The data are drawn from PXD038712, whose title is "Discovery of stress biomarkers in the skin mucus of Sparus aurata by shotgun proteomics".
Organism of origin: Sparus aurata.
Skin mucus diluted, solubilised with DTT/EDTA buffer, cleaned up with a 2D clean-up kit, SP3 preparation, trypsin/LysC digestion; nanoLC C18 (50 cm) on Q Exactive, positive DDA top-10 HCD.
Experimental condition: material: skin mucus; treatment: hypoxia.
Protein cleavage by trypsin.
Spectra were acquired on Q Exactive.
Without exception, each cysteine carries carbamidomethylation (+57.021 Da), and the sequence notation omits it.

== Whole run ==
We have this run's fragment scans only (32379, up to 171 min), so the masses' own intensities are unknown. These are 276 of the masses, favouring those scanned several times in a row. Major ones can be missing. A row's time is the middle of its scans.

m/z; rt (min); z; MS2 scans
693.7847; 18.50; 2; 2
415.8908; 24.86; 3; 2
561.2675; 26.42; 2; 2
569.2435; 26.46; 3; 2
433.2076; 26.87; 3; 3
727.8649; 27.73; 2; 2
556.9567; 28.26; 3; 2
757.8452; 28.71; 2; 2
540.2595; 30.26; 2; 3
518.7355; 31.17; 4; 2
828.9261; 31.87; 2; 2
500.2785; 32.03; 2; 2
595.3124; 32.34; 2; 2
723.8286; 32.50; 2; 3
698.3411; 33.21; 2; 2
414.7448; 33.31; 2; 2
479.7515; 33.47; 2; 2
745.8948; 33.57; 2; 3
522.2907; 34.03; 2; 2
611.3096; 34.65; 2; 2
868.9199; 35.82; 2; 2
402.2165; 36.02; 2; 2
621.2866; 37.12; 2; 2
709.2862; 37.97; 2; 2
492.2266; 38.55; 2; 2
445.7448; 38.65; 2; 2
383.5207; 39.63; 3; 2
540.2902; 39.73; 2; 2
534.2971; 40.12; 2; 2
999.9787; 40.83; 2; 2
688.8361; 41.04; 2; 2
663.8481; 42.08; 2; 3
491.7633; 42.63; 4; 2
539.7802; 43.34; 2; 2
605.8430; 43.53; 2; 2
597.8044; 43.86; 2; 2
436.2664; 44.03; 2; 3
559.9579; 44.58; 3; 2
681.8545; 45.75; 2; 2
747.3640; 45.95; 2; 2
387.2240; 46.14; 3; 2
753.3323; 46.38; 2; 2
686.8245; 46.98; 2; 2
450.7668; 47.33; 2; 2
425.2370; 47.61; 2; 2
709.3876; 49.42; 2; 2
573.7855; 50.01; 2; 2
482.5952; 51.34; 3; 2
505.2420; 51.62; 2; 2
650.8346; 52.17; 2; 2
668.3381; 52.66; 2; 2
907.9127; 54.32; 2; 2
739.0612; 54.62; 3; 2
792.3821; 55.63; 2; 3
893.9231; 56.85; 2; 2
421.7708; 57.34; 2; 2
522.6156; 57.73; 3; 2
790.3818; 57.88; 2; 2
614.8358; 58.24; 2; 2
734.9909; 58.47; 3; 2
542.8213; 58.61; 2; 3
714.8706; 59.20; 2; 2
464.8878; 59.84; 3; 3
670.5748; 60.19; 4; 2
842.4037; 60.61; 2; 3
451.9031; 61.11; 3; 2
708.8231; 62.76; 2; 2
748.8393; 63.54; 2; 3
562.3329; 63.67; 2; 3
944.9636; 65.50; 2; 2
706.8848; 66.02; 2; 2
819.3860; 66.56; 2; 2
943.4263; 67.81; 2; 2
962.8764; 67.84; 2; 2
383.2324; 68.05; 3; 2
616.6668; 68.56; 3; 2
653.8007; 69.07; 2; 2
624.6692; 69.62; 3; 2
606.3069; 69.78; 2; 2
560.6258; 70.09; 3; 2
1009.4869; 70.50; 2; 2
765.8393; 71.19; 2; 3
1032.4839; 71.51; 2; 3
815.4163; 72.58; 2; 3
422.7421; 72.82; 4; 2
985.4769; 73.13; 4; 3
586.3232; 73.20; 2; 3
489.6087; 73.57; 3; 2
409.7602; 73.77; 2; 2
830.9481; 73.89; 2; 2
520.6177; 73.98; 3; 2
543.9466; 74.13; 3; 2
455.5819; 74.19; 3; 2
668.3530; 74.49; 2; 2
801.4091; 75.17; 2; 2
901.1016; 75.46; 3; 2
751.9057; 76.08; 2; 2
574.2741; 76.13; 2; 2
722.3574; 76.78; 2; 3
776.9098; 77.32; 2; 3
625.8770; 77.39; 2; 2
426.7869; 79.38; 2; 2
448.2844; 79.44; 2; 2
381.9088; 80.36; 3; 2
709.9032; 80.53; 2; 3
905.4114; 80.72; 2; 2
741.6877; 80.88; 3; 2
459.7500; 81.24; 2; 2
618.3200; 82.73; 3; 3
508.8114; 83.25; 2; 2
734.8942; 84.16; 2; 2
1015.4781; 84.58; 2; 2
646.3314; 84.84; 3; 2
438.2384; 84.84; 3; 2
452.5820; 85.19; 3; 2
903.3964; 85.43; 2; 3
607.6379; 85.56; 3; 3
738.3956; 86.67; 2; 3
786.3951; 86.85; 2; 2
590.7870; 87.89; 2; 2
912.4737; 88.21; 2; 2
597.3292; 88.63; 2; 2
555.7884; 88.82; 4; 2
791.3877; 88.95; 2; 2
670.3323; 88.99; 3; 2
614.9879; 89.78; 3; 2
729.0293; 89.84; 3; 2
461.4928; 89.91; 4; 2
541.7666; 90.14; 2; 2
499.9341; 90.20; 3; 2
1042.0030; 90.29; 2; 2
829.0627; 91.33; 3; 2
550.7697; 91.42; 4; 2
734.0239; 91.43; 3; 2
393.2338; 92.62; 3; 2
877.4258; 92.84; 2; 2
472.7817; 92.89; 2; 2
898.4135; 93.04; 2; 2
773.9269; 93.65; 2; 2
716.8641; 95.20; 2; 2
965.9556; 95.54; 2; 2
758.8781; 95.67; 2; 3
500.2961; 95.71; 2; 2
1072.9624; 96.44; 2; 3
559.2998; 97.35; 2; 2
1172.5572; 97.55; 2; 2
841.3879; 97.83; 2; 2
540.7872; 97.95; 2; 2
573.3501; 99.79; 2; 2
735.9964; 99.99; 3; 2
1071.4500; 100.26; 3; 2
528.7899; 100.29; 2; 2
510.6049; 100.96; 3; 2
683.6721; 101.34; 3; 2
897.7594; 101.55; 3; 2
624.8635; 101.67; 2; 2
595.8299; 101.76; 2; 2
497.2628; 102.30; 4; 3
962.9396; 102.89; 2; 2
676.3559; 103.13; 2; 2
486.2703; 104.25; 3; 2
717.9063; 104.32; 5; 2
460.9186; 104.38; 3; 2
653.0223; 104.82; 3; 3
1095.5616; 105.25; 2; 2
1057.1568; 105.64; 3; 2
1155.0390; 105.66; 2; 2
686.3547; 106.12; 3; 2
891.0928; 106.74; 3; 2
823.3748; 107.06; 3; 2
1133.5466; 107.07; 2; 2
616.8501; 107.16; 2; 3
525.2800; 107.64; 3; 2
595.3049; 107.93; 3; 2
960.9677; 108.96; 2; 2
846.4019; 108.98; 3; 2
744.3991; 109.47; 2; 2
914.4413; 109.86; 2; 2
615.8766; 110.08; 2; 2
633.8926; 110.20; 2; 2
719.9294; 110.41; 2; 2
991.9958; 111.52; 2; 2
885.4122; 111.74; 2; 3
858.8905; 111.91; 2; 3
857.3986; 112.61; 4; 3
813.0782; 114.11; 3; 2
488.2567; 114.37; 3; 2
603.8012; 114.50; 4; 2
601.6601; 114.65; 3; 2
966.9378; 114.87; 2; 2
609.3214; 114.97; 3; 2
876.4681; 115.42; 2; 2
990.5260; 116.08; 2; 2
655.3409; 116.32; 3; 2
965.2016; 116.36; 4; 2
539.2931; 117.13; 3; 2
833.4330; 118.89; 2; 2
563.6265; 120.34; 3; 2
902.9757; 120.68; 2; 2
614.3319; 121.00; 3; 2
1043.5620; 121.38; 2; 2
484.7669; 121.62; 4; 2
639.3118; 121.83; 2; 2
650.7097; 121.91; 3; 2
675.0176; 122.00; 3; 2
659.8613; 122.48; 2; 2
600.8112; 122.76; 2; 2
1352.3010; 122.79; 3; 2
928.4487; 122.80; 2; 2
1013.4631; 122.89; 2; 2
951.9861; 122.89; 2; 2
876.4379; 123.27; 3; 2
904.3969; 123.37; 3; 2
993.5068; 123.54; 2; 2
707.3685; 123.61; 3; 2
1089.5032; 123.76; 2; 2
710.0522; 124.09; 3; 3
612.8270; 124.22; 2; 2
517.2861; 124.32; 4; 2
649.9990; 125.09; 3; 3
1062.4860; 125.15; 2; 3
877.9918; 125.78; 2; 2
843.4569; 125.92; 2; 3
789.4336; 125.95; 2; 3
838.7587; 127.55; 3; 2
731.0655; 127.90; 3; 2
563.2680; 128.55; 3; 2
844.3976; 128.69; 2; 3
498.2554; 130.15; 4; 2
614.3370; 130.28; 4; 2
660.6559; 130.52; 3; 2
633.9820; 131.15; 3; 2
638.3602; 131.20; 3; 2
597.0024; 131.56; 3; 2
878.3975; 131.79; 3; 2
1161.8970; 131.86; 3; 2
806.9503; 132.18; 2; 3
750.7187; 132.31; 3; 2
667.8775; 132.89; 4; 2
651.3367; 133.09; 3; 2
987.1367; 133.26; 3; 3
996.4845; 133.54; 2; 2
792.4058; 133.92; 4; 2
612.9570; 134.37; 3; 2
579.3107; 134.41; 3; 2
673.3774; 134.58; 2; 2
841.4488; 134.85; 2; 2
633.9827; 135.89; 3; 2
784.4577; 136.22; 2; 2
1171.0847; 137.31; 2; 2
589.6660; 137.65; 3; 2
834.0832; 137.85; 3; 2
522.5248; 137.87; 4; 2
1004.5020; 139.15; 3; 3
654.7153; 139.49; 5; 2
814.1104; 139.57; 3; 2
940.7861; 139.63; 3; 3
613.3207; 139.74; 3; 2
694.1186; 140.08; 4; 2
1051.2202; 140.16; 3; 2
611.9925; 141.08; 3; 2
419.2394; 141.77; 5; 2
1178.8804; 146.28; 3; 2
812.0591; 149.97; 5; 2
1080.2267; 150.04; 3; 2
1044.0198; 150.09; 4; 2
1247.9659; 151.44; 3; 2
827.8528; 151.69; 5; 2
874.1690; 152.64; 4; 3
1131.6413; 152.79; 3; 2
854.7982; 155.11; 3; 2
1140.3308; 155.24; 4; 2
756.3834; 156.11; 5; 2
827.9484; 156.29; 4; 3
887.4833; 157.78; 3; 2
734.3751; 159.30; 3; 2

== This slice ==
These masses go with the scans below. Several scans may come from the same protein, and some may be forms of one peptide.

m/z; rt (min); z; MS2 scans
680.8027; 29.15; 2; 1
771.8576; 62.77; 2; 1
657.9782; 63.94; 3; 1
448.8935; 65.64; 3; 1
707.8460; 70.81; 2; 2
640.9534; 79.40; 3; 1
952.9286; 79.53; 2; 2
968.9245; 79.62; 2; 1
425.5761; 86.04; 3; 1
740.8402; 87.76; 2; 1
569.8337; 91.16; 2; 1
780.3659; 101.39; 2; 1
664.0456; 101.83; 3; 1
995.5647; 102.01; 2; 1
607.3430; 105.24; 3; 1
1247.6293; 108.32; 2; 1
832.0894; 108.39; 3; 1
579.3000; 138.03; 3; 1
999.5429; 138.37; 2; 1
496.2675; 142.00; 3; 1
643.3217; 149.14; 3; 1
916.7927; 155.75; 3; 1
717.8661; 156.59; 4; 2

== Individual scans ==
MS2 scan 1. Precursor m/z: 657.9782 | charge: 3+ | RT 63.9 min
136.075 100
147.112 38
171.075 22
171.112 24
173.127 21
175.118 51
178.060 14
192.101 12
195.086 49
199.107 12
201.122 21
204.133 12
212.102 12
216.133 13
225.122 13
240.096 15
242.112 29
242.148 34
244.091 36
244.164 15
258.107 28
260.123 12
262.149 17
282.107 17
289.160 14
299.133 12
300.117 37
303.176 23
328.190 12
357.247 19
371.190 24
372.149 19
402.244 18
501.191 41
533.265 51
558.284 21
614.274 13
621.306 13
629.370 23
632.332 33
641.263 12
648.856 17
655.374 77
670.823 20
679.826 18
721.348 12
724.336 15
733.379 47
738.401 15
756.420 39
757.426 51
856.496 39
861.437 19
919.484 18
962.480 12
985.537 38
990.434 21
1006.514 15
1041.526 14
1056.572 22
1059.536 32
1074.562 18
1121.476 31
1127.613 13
Fragment ions: [(175.12, "y1"), (244.09, "b2"), (282.11, "internal PSD-H2O"), (300.12, "internal PSD"), (303.18, "y2"), (371.19, "internal QEL"), (372.15, "b3"), (501.19, "b4"), (533.27, "y4"), (614.27, "b5"), (632.33, "y5"), (670.82, "y12-H2O++"), (679.83, "y12++"), (733.38, "y6"), (861.44, "y7"), (962.48, "y8"), (1041.53, "y9-H2O"), (1059.54, "y9")]
Peptide call: DQQELPSDPTQTVTEQR - almost certain, 99%
Source protein: Haloacid dehalogenase-like hydrolase domain-containing 5 (HDHD5, A0A671U0D4)
Probably co-isolated: STAAEVQQVLNR [z=2] - b3 260.12, y2 289.16, y3 402.24, y5 629.37, y6 757.43, y7 856.50, y8 985.54, y9 1056.57, y10 1127.61

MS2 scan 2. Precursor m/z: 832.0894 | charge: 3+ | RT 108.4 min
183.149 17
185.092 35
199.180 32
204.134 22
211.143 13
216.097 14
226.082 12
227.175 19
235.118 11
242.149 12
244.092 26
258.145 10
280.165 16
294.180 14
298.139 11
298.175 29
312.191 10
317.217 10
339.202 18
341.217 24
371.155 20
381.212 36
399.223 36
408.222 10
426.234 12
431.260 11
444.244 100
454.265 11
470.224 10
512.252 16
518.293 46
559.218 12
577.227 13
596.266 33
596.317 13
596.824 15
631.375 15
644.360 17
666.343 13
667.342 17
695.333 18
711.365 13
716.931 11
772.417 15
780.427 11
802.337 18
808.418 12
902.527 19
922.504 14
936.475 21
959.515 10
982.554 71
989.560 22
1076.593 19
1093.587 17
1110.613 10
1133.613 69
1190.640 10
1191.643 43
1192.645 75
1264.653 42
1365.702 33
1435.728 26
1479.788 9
Fragment ions: [(258.15, "y2-H2O"), (280.17, "internal SIP-H2O"), (298.14, "internal PAE"), (298.18, "internal SIP"), (339.20, "internal IQP"), (341.22, "internal VIQ"), (371.16, "internal PTGD"), (426.23, "y4-H2O"), (444.24, "y4"), (470.22, "internal PTGDV"), (559.22, "b6-H2O"), (577.23, "b6"), (644.36, "y6"), (772.42, "y7"), (802.34, "b9"), (959.52, "y19++"), (982.55, "y9"), (1093.59, "y10-NH3"), (1110.61, "y10")]
Peptide call: TSMEGAPGAPTGDVIQPLQSIPAEK - highly likely, 90%
Source protein: Protein transport protein Sec31A (SEC31A, A0A671WPR0)

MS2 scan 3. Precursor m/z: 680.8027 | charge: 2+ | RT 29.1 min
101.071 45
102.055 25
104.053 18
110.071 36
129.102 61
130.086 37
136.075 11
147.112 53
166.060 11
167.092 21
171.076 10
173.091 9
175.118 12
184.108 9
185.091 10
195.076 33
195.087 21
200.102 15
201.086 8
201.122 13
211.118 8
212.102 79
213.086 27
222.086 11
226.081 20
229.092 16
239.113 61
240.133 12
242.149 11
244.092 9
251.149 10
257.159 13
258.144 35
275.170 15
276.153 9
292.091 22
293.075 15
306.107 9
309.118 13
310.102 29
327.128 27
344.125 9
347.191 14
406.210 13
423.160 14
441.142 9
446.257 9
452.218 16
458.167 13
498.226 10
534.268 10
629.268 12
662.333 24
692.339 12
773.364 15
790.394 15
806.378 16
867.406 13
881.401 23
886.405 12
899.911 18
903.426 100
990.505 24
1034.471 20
Fragment ions: [(101.07, "Imm-Q"), (104.05, "Imm-M"), (129.10, "y1-H2O"), (130.09, "y1-NH3"), (147.11, "y1"), (184.11, "a2"), (185.09, "internal PD-CO"), (195.08, "b2-NH3"), (200.10, "internal AQ"), (212.10, "b2"), (213.09, "internal PD"), (257.16, "y2-H2O"), (258.14, "y2-NH3"), (275.17, "y2"), (309.12, "b3-H2O"), (310.10, "b3-NH3"), (327.13, "b3"), (344.13, "internal PDM"), (406.21, "y3"), (441.14, "b4-NH3"), (452.22, "y8++"), (458.17, "b4"), (498.23, "internal PNSAQ"), (534.27, "y4"), (629.27, "internal PNSAQM"), (692.34, "y6"), (806.38, "y7"), (886.41, "y8-NH3"), (903.43, "y8"), (1034.47, "y9")]
Peptide call: NPDMPNSAQMQK - almost certain, 99%
Source protein: SNF2 related chromatin remodeling ATPase 5 (SMARCA1, A0A671UXN3)

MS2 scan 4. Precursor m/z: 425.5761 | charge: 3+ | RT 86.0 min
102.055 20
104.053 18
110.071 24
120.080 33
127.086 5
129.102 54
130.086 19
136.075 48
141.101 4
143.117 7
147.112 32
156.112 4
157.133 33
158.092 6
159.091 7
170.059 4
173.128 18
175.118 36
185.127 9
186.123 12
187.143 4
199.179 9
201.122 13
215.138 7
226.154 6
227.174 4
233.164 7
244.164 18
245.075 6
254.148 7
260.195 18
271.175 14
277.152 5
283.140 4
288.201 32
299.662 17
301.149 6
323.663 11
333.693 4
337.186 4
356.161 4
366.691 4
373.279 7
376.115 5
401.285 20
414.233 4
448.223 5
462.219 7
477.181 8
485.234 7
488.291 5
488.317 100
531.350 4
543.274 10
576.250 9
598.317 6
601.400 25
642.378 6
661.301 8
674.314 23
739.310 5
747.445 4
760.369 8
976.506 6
Fragment ions: [(102.06, "Imm-E"), (104.05, "Imm-M"), (141.10, "b3-H2O++"), (143.12, "a2"), (158.09, "y1-NH3"), (175.12, "y1"), (271.18, "y2-NH3"), (288.20, "y2"), (301.15, "internal GKD"), (376.12, "internal DEM"), (401.29, "y3"), (414.23, "b4"), (488.32, "y4"), (543.27, "b5"), (601.40, "y5"), (674.31, "b6"), (976.51, "y8")]
Peptide call: LGKDEMLSIIR - almost certain, 99%
Source protein: SNF2 related chromatin remodeling ATPase 5 (SMARCA1, A0A671UXN3)

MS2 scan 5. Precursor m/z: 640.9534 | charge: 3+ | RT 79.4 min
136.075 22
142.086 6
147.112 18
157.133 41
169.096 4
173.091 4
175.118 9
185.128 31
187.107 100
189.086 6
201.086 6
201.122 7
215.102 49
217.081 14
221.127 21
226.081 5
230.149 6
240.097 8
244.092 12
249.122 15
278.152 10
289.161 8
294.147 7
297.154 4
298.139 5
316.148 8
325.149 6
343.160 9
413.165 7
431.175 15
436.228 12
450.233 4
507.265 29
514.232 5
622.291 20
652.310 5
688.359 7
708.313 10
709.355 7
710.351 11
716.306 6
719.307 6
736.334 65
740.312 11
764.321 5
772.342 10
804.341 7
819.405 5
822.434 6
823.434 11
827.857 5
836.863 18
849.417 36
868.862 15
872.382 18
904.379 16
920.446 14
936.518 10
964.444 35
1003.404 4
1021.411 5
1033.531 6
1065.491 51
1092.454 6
Fragment ions: [(136.08, "Imm-Y"), (147.11, "y1"), (157.13, "a2"), (185.13, "b2"), (230.15, "y2-CH4SO"), (294.15, "y2"), (450.23, "y4-CH4SO"), (514.23, "y4"), (652.31, "y6-CH4SO"), (708.31, "y12-CH4SO++"), (716.31, "y6"), (740.31, "y12++"), (772.34, "y13-CH4SO++"), (804.34, "y13++"), (836.86, "y14-CH4SO++"), (868.86, "y14++"), (872.38, "y15-CH4SO++"), (904.38, "y15++")]
Peptide call: LAEQAERYEDMAGYM(+15.99)K - highly likely, 90%; or LAEQAERYEDM(+15.99)AGYMK - less likely, 5%
Source protein: 14-3-3 domain-containing protein (ywhaq, A0A671YNB7)
Probably co-isolated: DVTDINDAFNR [z=2] - y1 175.12, b2 215.10, y2 289.16, b3 316.15, b4 431.18, y3 436.23, y4 507.27, y5 622.29, y6 736.33, y7 849.42, y8 964.44, y9 1065.49

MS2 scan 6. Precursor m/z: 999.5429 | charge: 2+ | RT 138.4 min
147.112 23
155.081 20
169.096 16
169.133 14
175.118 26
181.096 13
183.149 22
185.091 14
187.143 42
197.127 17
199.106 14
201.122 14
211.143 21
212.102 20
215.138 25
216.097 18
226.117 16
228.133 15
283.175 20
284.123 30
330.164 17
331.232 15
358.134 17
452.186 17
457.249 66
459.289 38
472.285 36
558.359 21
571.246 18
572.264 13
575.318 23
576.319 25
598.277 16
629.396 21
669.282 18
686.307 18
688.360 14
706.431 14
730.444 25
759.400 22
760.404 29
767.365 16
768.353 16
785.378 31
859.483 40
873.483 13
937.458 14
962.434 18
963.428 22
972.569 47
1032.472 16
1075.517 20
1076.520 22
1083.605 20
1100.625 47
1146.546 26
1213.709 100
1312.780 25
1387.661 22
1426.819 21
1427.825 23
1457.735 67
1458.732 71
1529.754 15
Fragment ions: [(147.11, "y1"), (187.14, "a2"), (197.13, "b2-H2O"), (215.14, "b2"), (228.13, "internal AVG"), (330.16, "b3"), (331.23, "y3"), (358.13, "internal DGGQ"), (459.29, "y5"), (558.36, "y6"), (572.26, "b6"), (629.40, "y7"), (669.28, "b7-NH3"), (686.31, "b7"), (730.44, "y8"), (767.37, "b8-H2O"), (768.35, "b8-NH3"), (785.38, "b8"), (859.48, "y9"), (972.57, "y10"), (1083.61, "y11-NH3"), (1100.63, "y11"), (1213.71, "y12"), (1312.78, "y13"), (1426.82, "y14"), (1427.83, "y14 isotope")]
Peptide call: TLDGGQNVIQLETAVGAAIK - almost certain, 99%
Source protein: UTP--glucose-1-phosphate uridylyltransferase (UGP2, A0A671TYX6)

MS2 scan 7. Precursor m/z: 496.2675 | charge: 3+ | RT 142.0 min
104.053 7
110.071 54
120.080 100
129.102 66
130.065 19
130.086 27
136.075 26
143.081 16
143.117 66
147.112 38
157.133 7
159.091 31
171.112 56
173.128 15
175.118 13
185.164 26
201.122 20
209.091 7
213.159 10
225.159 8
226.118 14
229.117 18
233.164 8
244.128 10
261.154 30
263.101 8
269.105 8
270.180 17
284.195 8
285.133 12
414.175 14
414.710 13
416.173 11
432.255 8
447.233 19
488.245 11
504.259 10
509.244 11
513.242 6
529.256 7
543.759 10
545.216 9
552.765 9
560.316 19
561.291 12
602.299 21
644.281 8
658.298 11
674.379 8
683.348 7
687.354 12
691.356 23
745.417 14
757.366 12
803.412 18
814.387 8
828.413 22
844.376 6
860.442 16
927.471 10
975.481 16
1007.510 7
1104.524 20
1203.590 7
Fragment ions: [(104.05, "Imm-M"), (110.07, "Imm-H"), (120.08, "Imm-F"), (129.10, "y1-H2O"), (130.09, "y1-NH3"), (143.12, "a2"), (147.11, "y1"), (159.09, "Imm-W"), (171.11, "b2"), (185.16, "internal LV-CO"), (201.12, "internal VE-CO"), (213.16, "internal LV"), (229.12, "internal VE"), (244.13, "y2-NH3"), (261.15, "y2"), (269.11, "internal HM"), (270.18, "internal GLV"), (284.20, "b3"), (285.13, "internal FH"), (414.18, "internal EFH"), (414.71, "y6++"), (416.17, "internal FHM"), (447.23, "y3"), (488.25, "y7++"), (513.24, "internal VEFH"), (529.26, "internal FHML"), (543.76, "y8-H2O++"), (545.22, "internal EFHM"), (552.77, "y8++"), (560.32, "y4"), (602.30, "y9++"), (687.35, "y11++"), (691.36, "y5"), (828.41, "y6"), (927.47, "b8"), (975.48, "y7"), (1104.52, "y8"), (1203.59, "y9")]
Peptide call: LGLVEFHMLWNK - almost certain, 99%
Source protein: calpain-2 (LOC115597148, A0A671YQ70)

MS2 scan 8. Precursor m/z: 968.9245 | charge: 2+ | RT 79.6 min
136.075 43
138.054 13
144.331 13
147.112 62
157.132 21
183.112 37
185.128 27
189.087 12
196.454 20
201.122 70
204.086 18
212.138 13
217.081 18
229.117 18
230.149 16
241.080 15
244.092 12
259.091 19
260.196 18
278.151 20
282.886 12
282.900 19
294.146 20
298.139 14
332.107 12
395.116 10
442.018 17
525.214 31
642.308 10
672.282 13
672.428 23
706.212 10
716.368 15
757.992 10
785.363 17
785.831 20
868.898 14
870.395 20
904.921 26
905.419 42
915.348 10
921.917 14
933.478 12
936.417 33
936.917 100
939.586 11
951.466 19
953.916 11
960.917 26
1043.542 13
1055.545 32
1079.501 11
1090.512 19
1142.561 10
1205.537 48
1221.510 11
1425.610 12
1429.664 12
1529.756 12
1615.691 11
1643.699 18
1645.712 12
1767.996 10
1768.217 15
Compared with scan 5, the neutral mass is about 16.00 Da heavier. The peaks in common include that scan's b2, y1 and y2.
Fragment ions: [(136.08, "Imm-Y"), (147.11, "y1"), (157.13, "a2"), (185.13, "b2"), (230.15, "y2-CH4SO"), (294.15, "y2"), (642.31, "b6"), (936.92, "prec-CH4SO++"), (1090.51, "b9"), (1205.54, "b10"), (1615.69, "a14"), (1643.70, "b14")]
Peptide call: LAEQAERYEDM(+15.99)AGYM(+15.99)K - highly likely, 90%
Source protein: 14-3-3 domain-containing protein (ywhaq, A0A671YNB7)

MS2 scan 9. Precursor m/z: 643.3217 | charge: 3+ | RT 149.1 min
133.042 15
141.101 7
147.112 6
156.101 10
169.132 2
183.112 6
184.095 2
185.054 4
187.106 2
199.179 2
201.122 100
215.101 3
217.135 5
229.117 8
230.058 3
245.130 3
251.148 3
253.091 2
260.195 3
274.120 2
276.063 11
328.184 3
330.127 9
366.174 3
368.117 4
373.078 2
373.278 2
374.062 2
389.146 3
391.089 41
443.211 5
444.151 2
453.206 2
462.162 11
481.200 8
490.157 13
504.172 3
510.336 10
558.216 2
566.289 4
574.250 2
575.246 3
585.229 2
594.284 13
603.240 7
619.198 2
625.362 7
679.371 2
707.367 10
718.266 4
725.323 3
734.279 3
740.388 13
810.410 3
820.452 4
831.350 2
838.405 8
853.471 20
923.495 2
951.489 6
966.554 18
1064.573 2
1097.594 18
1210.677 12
Fragment ions: [(133.04, "Imm-C(cam)"), (147.11, "y1"), (187.11, "internal DV-CO"), (201.12, "a2"), (215.10, "internal DV"), (217.14, "internal LM-CO"), (229.12, "b2"), (245.13, "internal LM"), (251.15, "internal HL"), (253.09, "internal DH"), (260.20, "y2"), (274.12, "internal IC"), (276.06, "internal CD"), (328.18, "internal DVL"), (330.13, "internal DDV"), (366.17, "internal DHL"), (368.12, "internal DDH"), (373.28, "y3"), (389.15, "b3"), (391.09, "internal CDD"), (443.21, "internal DDVL"), (481.20, "internal LDDH"), (490.16, "internal CDDV"), (504.17, "b4"), (510.34, "y4"), (619.20, "b5"), (625.36, "y5"), (718.27, "b6"), (740.39, "y6"), (831.35, "b7"), (853.47, "y7"), (966.55, "y8"), (1097.59, "y9"), (1210.68, "y10")]
Peptide call: DICDDVLMLLDDHLIK - almost certain, 99%
Source protein: 14-3-3 domain-containing protein (ywhaq, A0A671YNB7)

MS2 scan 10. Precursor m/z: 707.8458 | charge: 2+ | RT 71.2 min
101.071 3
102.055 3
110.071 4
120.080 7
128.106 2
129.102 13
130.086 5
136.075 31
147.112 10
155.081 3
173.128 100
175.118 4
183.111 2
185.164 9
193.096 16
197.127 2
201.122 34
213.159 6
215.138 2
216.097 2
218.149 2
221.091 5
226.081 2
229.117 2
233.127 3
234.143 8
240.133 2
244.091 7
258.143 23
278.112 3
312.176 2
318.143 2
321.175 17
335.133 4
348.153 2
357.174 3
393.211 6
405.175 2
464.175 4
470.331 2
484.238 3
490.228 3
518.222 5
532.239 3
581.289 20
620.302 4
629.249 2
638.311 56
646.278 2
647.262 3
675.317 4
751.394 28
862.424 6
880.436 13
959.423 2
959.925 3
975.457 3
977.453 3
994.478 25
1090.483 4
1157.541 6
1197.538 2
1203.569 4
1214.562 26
Fragment ions: [(102.06, "Imm-E"), (129.10, "y1-H2O"), (130.09, "y1-NH3"), (136.08, "Imm-Y"), (147.11, "y1"), (155.08, "internal GP"), (173.13, "a2"), (183.11, "b2-H2O"), (193.10, "internal GY-CO"), (201.12, "b2"), (216.10, "internal NE-CO"), (221.09, "internal GY"), (226.08, "internal NE-H2O"), (234.14, "y2"), (240.13, "b3-H2O"), (244.09, "internal NE"), (258.14, "b3"), (278.11, "internal YN"), (318.14, "internal GPY"), (321.18, "y3"), (335.13, "internal GYN"), (348.15, "internal PYS"), (357.17, "internal NEL"), (405.18, "internal GPYS"), (464.18, "internal GYNE"), (484.24, "y4"), (518.22, "b5-NH3"), (581.29, "y5"), (620.30, "y6-H2O"), (638.31, "y6"), (646.28, "b6-H2O"), (647.26, "b6-NH3"), (751.39, "y7"), (862.42, "y8-H2O"), (880.44, "y8"), (977.45, "y9-NH3"), (994.48, "y9"), (1157.54, "y10"), (1197.54, "y11-NH3"), (1214.56, "y11")]
Peptide call: SLGYNELGPYSSK - almost certain, 99%
Source protein: calpain-2 (LOC115597148, A0A671YQ70)

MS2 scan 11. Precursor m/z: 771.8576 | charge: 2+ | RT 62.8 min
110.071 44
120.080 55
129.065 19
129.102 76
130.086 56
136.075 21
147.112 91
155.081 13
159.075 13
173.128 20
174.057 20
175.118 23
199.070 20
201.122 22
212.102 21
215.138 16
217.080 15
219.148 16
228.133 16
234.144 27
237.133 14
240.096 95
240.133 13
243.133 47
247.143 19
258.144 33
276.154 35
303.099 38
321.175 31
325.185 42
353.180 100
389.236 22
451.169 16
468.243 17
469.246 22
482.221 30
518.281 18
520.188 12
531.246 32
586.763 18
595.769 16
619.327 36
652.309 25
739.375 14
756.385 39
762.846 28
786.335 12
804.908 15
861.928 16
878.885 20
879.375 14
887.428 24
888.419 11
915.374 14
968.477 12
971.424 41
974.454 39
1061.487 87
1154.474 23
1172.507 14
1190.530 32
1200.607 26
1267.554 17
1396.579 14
Fragment ions: [(110.07, "Imm-H"), (129.10, "y1-H2O"), (130.09, "y1-NH3"), (147.11, "y1"), (199.07, "internal ES-H2O"), (212.10, "a2"), (215.14, "internal LE-CO"), (217.08, "internal ES"), (240.10, "b2"), (243.13, "internal LE"), (258.14, "y2-H2O"), (276.15, "y2"), (325.19, "a3"), (353.18, "b3"), (389.24, "y3"), (482.22, "b4"), (518.28, "y4"), (531.25, "y9++"), (586.76, "y10-H2O++"), (595.77, "y10++"), (619.33, "y5"), (652.31, "y11++"), (756.39, "y6"), (762.85, "prec-H2O++"), (887.43, "y7"), (974.45, "y8"), (1061.49, "y9"), (1154.47, "b10"), (1190.53, "y10"), (1267.55, "b11")]
Peptide call: (-17.03)-QQLESSMHTELEK - almost certain, 99%
Source protein: UTP--glucose-1-phosphate uridylyltransferase (UGP2, A0A671TYX6)

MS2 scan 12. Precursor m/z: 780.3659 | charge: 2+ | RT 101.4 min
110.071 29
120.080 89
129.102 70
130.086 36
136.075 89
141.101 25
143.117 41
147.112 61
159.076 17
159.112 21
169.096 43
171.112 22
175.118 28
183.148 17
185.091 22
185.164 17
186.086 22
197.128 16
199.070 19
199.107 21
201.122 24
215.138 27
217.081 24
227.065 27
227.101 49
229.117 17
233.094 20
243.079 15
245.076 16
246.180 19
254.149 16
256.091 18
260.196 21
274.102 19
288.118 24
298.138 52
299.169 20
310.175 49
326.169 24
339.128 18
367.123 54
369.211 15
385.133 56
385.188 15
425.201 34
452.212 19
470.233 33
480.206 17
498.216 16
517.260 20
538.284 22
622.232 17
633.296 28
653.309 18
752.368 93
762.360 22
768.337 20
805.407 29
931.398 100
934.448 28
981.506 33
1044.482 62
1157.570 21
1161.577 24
Fragment ions: [(129.10, "y1-H2O"), (130.09, "y1-NH3"), (136.08, "Imm-Y"), (147.11, "y1"), (217.08, "a2"), (227.07, "b2-H2O"), (245.08, "b2"), (274.10, "a3"), (310.18, "y2"), (385.13, "b4-H2O"), (425.20, "y3"), (498.22, "b5-H2O"), (538.28, "y4"), (653.31, "y5"), (768.34, "y6"), (931.40, "y7"), (1044.48, "y8"), (1157.57, "y9")]
Peptide call: EDGTLLYDDIDYK - highly likely, 90%
Source protein: alcohol dehydrogenase (NADP(+)) (AKR1A1, A0A671UXD9)
Probably co-isolated: APEVNIEGPEFDIK [z=2] - b2 169.10, y2 260.20, b3 298.14, y7 805.41, y8 934.45, y10 1161.58

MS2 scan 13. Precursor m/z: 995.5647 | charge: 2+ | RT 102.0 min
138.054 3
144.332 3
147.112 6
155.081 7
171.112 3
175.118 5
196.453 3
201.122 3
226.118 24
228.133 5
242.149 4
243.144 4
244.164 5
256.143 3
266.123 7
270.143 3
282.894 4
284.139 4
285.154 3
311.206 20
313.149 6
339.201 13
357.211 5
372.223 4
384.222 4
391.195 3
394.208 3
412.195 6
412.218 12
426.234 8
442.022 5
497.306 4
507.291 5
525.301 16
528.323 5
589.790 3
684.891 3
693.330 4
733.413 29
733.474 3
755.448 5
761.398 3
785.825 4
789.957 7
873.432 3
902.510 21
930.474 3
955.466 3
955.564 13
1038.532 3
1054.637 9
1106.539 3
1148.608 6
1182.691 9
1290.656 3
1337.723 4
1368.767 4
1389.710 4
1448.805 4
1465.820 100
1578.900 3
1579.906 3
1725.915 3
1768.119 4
Fragment ions: [(147.11, "y1"), (155.08, "internal PG"), (201.12, "internal SI"), (226.12, "internal PQ"), (228.13, "internal QV"), (242.15, "internal IQ"), (256.14, "internal PW-CO"), (284.14, "internal PW"), (313.15, "internal SPGA"), (339.20, "internal PGAI"), (372.22, "y3"), (384.22, "a5"), (394.21, "b5-H2O"), (412.20, "internal PWQ"), (412.22, "b5"), (497.31, "a6"), (507.29, "b6-H2O"), (525.30, "b6"), (528.32, "y4"), (684.89, "y11++"), (733.41, "y12++"), (755.45, "y6"), (789.96, "y13++"), (902.51, "y16++"), (955.56, "y8"), (1054.64, "y9"), (1182.69, "y10"), (1368.77, "y11"), (1448.81, "y12-NH3"), (1465.82, "y12"), (1578.90, "y13"), (1579.91, "y13 isotope")]
Peptide call: VSPGAIPWQVSIQVRPQK - almost certain, 99%
Source protein: trypsin (LOC115596837, A0A671WY39)

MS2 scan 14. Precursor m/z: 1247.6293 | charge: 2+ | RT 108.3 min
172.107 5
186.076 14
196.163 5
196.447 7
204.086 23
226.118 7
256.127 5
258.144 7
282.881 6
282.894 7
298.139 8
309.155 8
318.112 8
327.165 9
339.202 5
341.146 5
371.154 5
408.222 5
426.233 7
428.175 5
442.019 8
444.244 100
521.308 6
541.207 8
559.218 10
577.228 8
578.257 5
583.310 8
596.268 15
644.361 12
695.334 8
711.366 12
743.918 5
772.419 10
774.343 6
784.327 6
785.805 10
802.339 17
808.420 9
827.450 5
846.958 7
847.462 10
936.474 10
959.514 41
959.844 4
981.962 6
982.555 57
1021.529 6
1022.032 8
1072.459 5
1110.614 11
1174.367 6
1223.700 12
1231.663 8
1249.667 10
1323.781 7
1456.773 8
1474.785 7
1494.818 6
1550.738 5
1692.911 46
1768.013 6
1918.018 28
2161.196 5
Same neutral mass as scan 2, at another charge and at about the same time. Shared peaks include that scan's b6, b9, y4, y6, y7, y9, y10 and y19++.
Fragment ions: [(226.12, "internal QP"), (256.13, "internal PTG"), (258.14, "y2-H2O"), (298.14, "internal PAE"), (318.11, "internal MEG"), (327.17, "internal GAPT"), (339.20, "internal IQP"), (371.15, "internal PTGD"), (426.23, "y4-H2O"), (444.24, "y4"), (559.22, "b6-H2O"), (577.23, "b6"), (583.31, "internal PTGDVI"), (644.36, "y6"), (772.42, "y7"), (774.34, "a9"), (784.33, "b9-H2O"), (802.34, "b9"), (846.96, "y16++"), (847.46, "y16++ isotope"), (959.51, "y19++"), (982.56, "y9"), (1110.61, "y10"), (1223.70, "y11"), (1494.82, "y14"), (1692.91, "y16"), (1918.02, "y19")]
Peptide call: TSMEGAPGAPTGDVIQPLQSIPAEK - highly likely, 90%
Source protein: Protein transport protein Sec31A (SEC31A, A0A671WPR0)

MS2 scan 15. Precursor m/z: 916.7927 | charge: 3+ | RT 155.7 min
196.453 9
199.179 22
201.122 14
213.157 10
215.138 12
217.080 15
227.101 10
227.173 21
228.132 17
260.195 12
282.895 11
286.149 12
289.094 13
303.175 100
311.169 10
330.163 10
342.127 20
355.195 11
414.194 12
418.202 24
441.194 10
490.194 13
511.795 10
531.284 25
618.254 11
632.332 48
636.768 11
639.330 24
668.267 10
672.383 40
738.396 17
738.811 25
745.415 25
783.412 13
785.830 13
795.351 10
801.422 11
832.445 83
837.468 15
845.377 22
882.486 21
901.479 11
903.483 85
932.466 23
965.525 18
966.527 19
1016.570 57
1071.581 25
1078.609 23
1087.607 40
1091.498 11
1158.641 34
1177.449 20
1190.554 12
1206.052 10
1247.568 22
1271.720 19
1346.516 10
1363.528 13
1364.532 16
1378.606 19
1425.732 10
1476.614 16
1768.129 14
Fragment ions: [(199.18, "internal LL-CO"), (201.12, "internal SL"), (215.14, "internal LT"), (217.08, "b2"), (227.17, "internal LL"), (228.13, "internal GGL"), (286.15, "y2-NH3"), (289.09, "internal CQ"), (303.18, "y2"), (330.16, "b3"), (418.20, "y3"), (490.19, "b4"), (531.28, "y4"), (618.25, "b5"), (632.33, "y5"), (745.42, "y6"), (832.45, "y7"), (845.38, "b8"), (903.48, "y8"), (1016.57, "y9"), (1087.61, "y10"), (1158.64, "y11"), (1177.45, "b11"), (1271.72, "y12"), (1346.52, "b12-NH3"), (1363.53, "b12"), (1364.53, "b12 isotope"), (1476.61, "b13")]
Peptide call: TDICQGGLGDCWLLAAIASLTLDQR selected as M+1 - almost certain, 99%
Source protein: calpain-2 (LOC115597148, A0A671YQ70)

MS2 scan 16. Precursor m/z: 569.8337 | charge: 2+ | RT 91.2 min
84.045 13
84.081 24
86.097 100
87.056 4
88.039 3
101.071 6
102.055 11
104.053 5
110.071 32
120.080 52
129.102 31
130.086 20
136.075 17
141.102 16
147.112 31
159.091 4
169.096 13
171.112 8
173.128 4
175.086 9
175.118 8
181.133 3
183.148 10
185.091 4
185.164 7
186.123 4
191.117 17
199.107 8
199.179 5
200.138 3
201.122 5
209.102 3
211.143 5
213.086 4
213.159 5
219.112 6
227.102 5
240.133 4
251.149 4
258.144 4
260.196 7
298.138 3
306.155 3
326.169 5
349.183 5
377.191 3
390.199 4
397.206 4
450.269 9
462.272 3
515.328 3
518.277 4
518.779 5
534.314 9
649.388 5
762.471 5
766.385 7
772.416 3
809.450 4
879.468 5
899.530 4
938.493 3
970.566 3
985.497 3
Fragment ions: [(84.05, "Imm-E-H2O"), (84.08, "Imm-K-NH3"), (86.10, "Imm-L/I"), (102.06, "Imm-E"), (110.07, "Imm-H"), (120.08, "Imm-F"), (129.10, "y1-H2O"), (130.09, "y1-NH3"), (141.10, "a2"), (147.11, "y1"), (169.10, "b2"), (209.10, "internal AH"), (240.13, "b3"), (251.15, "internal HL"), (260.20, "y2"), (306.16, "internal PAH"), (377.19, "b4"), (390.20, "internal LFE"), (450.27, "y7++"), (534.31, "y9++"), (649.39, "y5"), (762.47, "y6"), (766.39, "b7"), (879.47, "b8"), (899.53, "y7"), (970.57, "y8")]
Peptide call: APAHLFEIIK - almost certain, 99%
Source protein: calpain-2 (LOC115597148, A0A671YQ70)

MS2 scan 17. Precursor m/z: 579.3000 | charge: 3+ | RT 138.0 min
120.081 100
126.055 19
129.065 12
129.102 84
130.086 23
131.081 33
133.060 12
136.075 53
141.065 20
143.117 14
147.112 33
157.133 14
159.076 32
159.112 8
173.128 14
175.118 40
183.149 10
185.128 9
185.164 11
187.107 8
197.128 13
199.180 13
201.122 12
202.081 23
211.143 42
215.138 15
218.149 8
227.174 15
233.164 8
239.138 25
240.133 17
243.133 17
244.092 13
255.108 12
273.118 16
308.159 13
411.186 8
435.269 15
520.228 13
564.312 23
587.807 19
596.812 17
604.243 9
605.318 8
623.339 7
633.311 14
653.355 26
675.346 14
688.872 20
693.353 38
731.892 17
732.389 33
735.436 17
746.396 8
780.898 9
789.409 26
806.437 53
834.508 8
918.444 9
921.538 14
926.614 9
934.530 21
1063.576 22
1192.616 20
Fragment ions: [(120.08, "Imm-F"), (131.08, "a2"), (141.07, "b2-H2O"), (157.13, "internal AL-CO"), (159.08, "b2"), (175.12, "y1"), (185.13, "internal AL"), (202.08, "internal NS"), (215.14, "internal LE-CO"), (243.13, "internal LE"), (255.11, "b3-H2O"), (273.12, "b3"), (435.27, "y3"), (564.31, "y4"), (587.81, "y9-H2O++"), (596.81, "y9++"), (653.36, "y10++"), (675.35, "y5-H2O"), (688.87, "y11++"), (693.35, "y5"), (732.39, "y12++"), (780.90, "y13-NH3++"), (789.41, "y13++"), (806.44, "y6"), (934.53, "y7"), (1063.58, "y8"), (1192.62, "y9")]
Peptide call: GTNSALEEKLEELFR - almost certain, 99%
Source protein: Guanosine-3',5'-bis(diphosphate) 3'-pyrophosphohydrolase MESH1 (HDDC3, A0A671U510)

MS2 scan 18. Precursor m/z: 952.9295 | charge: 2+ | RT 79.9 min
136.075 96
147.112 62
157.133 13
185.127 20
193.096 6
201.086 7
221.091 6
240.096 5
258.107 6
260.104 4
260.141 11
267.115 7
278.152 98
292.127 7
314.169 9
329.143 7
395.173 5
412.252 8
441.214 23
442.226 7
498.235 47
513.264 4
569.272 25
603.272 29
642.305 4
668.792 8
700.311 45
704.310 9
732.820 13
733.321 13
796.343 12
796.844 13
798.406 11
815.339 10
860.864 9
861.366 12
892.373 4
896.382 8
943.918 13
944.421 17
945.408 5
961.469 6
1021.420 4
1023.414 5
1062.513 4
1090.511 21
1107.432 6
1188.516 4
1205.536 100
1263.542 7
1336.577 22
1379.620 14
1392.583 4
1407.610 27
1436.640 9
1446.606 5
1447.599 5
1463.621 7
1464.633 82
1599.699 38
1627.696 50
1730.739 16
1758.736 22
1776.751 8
Relative to scan 5, this peptide measures about 15.99 Da lighter. Shared peaks include that scan's b2 and y1. Moved by the same mass, divided by the ion's charge: that scan's y2 to 278.15, y4 to 498.24, y6 to 700.31, y13++ to 796.34, y14++ to 860.86.
Fragment ions: [(136.08, "Imm-Y"), (147.11, "y1"), (157.13, "a2"), (185.13, "b2"), (193.10, "internal GY-CO"), (201.09, "internal AE"), (221.09, "internal GY"), (240.10, "internal EQ-H2O"), (258.11, "internal EQ"), (260.10, "internal MAG"), (260.14, "y2-H2O"), (278.15, "y2"), (292.13, "internal AGY"), (314.17, "b3"), (329.14, "internal AEQ"), (441.21, "y3"), (442.23, "b4"), (498.24, "y4"), (513.26, "b5"), (569.27, "y5"), (603.27, "b10++"), (642.31, "b6"), (668.79, "b11++"), (700.31, "y6"), (704.31, "b12++"), (732.82, "b13++"), (733.32, "b13++ isotope"), (796.34, "y13++"), (796.84, "y13++ isotope"), (798.41, "b7"), (815.34, "y7"), (860.86, "y14++"), (861.37, "y14++ isotope"), (896.38, "y15++"), (943.92, "prec-H2O++"), (944.42, "prec-H2O++ isotope"), (961.47, "b8"), (1062.51, "a9"), (1090.51, "b9"), (1107.43, "y9"), (1188.52, "b10-NH3"), (1205.54, "b10"), (1263.54, "y10"), (1336.58, "b11"), (1379.62, "a12"), (1392.58, "y11"), (1407.61, "b12"), (1436.64, "a13"), (1447.60, "b13-NH3"), (1463.62, "y12"), (1464.63, "b13"), (1599.70, "a14"), (1627.70, "b14"), (1730.74, "a15"), (1758.74, "b15")]
Peptide call: LAEQAERYEDMAGYMK - almost certain, 99%
Source protein: 14-3-3 domain-containing protein (ywhaq, A0A671YNB7)

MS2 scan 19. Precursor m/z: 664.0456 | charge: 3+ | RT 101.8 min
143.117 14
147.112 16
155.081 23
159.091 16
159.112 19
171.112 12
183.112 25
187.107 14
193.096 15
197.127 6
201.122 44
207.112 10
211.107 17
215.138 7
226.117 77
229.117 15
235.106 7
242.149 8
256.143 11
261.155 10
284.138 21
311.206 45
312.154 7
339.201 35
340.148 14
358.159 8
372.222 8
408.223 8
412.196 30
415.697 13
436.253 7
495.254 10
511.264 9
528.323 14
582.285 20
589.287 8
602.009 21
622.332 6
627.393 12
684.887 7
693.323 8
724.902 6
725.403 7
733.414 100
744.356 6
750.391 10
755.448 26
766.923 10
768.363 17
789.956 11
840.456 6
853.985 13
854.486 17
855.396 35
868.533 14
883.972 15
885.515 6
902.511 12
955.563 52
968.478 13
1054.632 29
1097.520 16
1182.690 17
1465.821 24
Same neutral mass as scan 13, at another charge and at about the same time. The peaks in common include scan 13's y8, y9, y10, y11++, y12, y12++, y13++ and y16++.
Fragment ions: [(147.11, "y1"), (159.09, "Imm-W"), (159.11, "a2"), (187.11, "b2"), (226.12, "internal PGA"), (242.15, "internal GAI"), (339.20, "internal PGAI"), (372.22, "y3"), (412.20, "internal PWQ"), (436.25, "internal PGAIP"), (511.26, "internal PWQV"), (528.32, "y4"), (602.01, "y16+++"), (622.33, "internal PGAIPW"), (627.39, "y5"), (684.89, "y11++"), (724.90, "y12-NH3++"), (725.40, "y12-NH3++ isotope"), (733.41, "y12++"), (755.45, "y6"), (789.96, "y13++"), (853.99, "y15++"), (854.49, "y15++ isotope"), (868.53, "y7"), (902.51, "y16++"), (955.56, "y8"), (1054.63, "y9"), (1182.69, "y10"), (1465.82, "y12")]
Peptide call: VSPGAIPWQVSIQVRPQK - almost certain, 99%
Source protein: trypsin (LOC115596837, A0A671WY39)
Probably co-isolated: EVELSWSSFNK [z=2] - b2 229.12, y2 261.16, b3 358.16, y3 408.22, y4 495.25, y5 582.29, b6 744.36, y6 768.36, y7 855.40, y8 968.48, y9 1097.52

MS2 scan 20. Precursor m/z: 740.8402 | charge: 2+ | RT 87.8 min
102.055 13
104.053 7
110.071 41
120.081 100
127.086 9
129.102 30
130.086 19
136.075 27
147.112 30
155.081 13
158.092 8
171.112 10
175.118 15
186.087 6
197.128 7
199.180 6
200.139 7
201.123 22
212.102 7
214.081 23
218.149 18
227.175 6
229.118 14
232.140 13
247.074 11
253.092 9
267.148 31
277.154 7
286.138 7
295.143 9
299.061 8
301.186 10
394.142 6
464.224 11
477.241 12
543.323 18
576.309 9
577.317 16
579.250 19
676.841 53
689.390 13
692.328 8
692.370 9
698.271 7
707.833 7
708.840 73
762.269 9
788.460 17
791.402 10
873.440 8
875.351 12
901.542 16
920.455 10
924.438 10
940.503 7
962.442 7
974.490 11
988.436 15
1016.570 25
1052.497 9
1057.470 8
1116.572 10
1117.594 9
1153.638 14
Fragment ions: [(102.06, "Imm-E"), (104.05, "Imm-M"), (129.10, "y1-H2O"), (130.09, "y1-NH3"), (147.11, "y1"), (200.14, "y2-H2O"), (201.12, "y2-NH3"), (218.15, "y2"), (301.19, "y3-CH4SO"), (698.27, "b6-CH4SO"), (708.84, "prec-CH4SO++"), (762.27, "b6"), (873.44, "y8-H2O"), (875.35, "b7"), (924.44, "b8-CH4SO"), (988.44, "b8"), (1052.50, "b9-CH4SO")]
Peptide call: (+42.01)-M(+15.99)EDRGDLIQM(+15.99)AK - highly likely, 90%
Source protein: 14-3-3 domain-containing protein (ywhaq, A0A671YNB7)

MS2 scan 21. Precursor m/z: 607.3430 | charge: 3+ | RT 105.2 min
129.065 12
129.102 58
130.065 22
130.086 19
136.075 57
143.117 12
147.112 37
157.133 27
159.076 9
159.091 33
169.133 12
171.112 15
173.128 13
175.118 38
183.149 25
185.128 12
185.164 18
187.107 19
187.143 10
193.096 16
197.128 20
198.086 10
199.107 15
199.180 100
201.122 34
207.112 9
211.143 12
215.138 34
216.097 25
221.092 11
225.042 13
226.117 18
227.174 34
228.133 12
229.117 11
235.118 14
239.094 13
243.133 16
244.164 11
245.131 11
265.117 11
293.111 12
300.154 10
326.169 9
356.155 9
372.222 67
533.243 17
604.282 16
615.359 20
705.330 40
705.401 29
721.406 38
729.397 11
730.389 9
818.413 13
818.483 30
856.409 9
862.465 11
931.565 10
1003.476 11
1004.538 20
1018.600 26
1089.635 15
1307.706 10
Fragment ions: [(129.10, "y1-H2O"), (130.09, "y1-NH3"), (147.11, "y1"), (199.18, "a2"), (227.17, "b2"), (372.22, "y3"), (705.40, "y6"), (818.48, "y7"), (931.57, "y8"), (1018.60, "y9"), (1089.64, "y10"), (1307.71, "y12")]
Peptide call: IINTASMASLIVPHPQK - almost certain, 99%
Source protein: D-arabinitol 2-dehydrogenase [ribulose-forming] (zgc:113054, A0A671XF61)

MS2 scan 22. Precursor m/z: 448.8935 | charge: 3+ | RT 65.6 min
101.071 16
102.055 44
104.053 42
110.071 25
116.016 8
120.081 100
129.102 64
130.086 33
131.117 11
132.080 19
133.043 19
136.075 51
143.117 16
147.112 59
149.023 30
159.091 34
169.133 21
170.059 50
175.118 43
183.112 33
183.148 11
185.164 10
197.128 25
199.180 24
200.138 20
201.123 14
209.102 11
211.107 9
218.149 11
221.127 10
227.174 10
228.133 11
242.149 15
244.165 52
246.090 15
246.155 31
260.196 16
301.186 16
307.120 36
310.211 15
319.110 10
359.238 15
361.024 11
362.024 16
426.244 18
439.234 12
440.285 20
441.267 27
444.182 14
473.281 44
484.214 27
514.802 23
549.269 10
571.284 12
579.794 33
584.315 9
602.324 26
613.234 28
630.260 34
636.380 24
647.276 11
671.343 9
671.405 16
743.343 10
Fragment ions: [(102.06, "Imm-E"), (159.09, "Imm-W"), (175.12, "y1"), (246.16, "y2"), (307.12, "b5-NH3++"), (359.24, "y3"), (444.18, "internal GRDD"), (473.28, "y4"), (571.28, "y10-NH3++"), (579.79, "y10++"), (584.32, "y5-H2O"), (602.32, "y5"), (613.23, "b5-NH3"), (630.26, "b5"), (743.34, "b6")]
Peptide call: WGRDDIENIAR - almost certain, 99%
Source protein: SNF2 related chromatin remodeling ATPase 5 (SMARCA1, A0A671UXN3)

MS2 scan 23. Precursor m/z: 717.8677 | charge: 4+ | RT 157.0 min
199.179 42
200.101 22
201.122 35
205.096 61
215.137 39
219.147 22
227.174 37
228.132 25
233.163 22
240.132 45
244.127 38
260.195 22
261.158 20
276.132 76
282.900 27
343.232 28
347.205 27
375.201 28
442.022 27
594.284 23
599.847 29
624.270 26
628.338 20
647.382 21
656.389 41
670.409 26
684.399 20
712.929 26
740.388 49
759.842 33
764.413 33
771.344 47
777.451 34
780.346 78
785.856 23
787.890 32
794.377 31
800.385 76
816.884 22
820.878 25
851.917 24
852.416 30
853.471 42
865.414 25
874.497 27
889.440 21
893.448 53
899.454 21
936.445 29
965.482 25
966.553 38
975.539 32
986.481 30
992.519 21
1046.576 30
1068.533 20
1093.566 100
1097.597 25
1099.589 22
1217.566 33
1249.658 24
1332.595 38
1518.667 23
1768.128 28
Relative to scan 9, this peptide measures about 940.50 Da heavier. The peaks in common include scan 9's y2, y6, y7, y8 and y9.
Fragment ions: [(240.13, "b2-H2O"), (260.20, "y2"), (740.39, "y6"), (771.34, "b13-H2O++"), (780.35, "b13++"), (820.88, "b14-H2O++"), (853.47, "y7"), (966.55, "y8"), (1097.60, "y9")]
Peptide call: EKVEGELRDICDDVLMLLDDHLIK - highly likely, 90%
Source protein: 14-3-3 domain-containing protein (ywhaq, A0A671YNB7)

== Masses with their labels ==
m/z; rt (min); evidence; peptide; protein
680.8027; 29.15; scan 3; NPDMPNSAQMQK; SMARCA1
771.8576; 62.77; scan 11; (-17.03)-QQLESSMHTELEK; UGP2
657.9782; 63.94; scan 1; DQQELPSDPTQTVTEQR; HDHD5
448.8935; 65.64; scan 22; WGRDDIENIAR; SMARCA1
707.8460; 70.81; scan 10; SLGYNELGPYSSK; calpain-2 (A0A671YQ70)
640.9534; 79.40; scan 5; LAEQAERYEDMAGYM(+15.99)K (site uncertain); ywhaq
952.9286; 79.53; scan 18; LAEQAERYEDMAGYMK; ywhaq
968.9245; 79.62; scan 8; LAEQAERYEDM(+15.99)AGYM(+15.99)K; ywhaq
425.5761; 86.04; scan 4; LGKDEMLSIIR; SMARCA1
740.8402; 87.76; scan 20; (+42.01)-M(+15.99)EDRGDLIQM(+15.99)AK; ywhaq
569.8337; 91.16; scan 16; APAHLFEIIK; calpain-2 (A0A671YQ70)
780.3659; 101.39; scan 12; EDGTLLYDDIDYK; AKR1A1
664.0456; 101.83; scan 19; VSPGAIPWQVSIQVRPQK; trypsin (A0A671WY39)
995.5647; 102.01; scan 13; VSPGAIPWQVSIQVRPQK; trypsin (A0A671WY39)
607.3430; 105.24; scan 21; IINTASMASLIVPHPQK; D-arabinitol 2-dehydrogenase [ribulose-forming] (A0A671XF61)
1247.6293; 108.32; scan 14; TSMEGAPGAPTGDVIQPLQSIPAEK; SEC31A
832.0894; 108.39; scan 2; TSMEGAPGAPTGDVIQPLQSIPAEK; SEC31A
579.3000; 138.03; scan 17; GTNSALEEKLEELFR; HDDC3
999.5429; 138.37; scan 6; TLDGGQNVIQLETAVGAAIK; UGP2
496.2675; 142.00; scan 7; LGLVEFHMLWNK; calpain-2 (A0A671YQ70)
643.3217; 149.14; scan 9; DICDDVLMLLDDHLIK; ywhaq
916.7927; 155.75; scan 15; TDICQGGLGDCWLLAAIASLTLDQR selected as M+1; calpain-2 (A0A671YQ70)
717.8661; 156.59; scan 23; EKVEGELRDICDDVLMLLDDHLIK; ywhaq

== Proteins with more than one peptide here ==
- Scans 3, 4 and 22: 3 peptides of SNF2 related chromatin remodeling ATPase 5 (SMARCA1, A0A671UXN3). These scans cover residues 627-637, 790-801 and 847-857 of its 1040 residues.
- Scans 5, 8, 9, 18, 20 and 23: 4 peptides of 14-3-3 domain-containing protein (ywhaq, A0A671YNB7). These scans cover residues 1-28 and 97-120 of its 267 residues.
- Scans 6 and 11: 2 peptides of UTP--glucose-1-phosphate uridylyltransferase (UGP2, A0A671TYX6). These scans cover residues 40-52 and 372-391 of its 522 residues.
- Scans 7, 10, 15 and 16: 4 peptides of calpain-2 (LOC115597148, A0A671YQ70). These scans cover residues 57-69, 95-119, 220-229 and 589-600 of its 705 residues.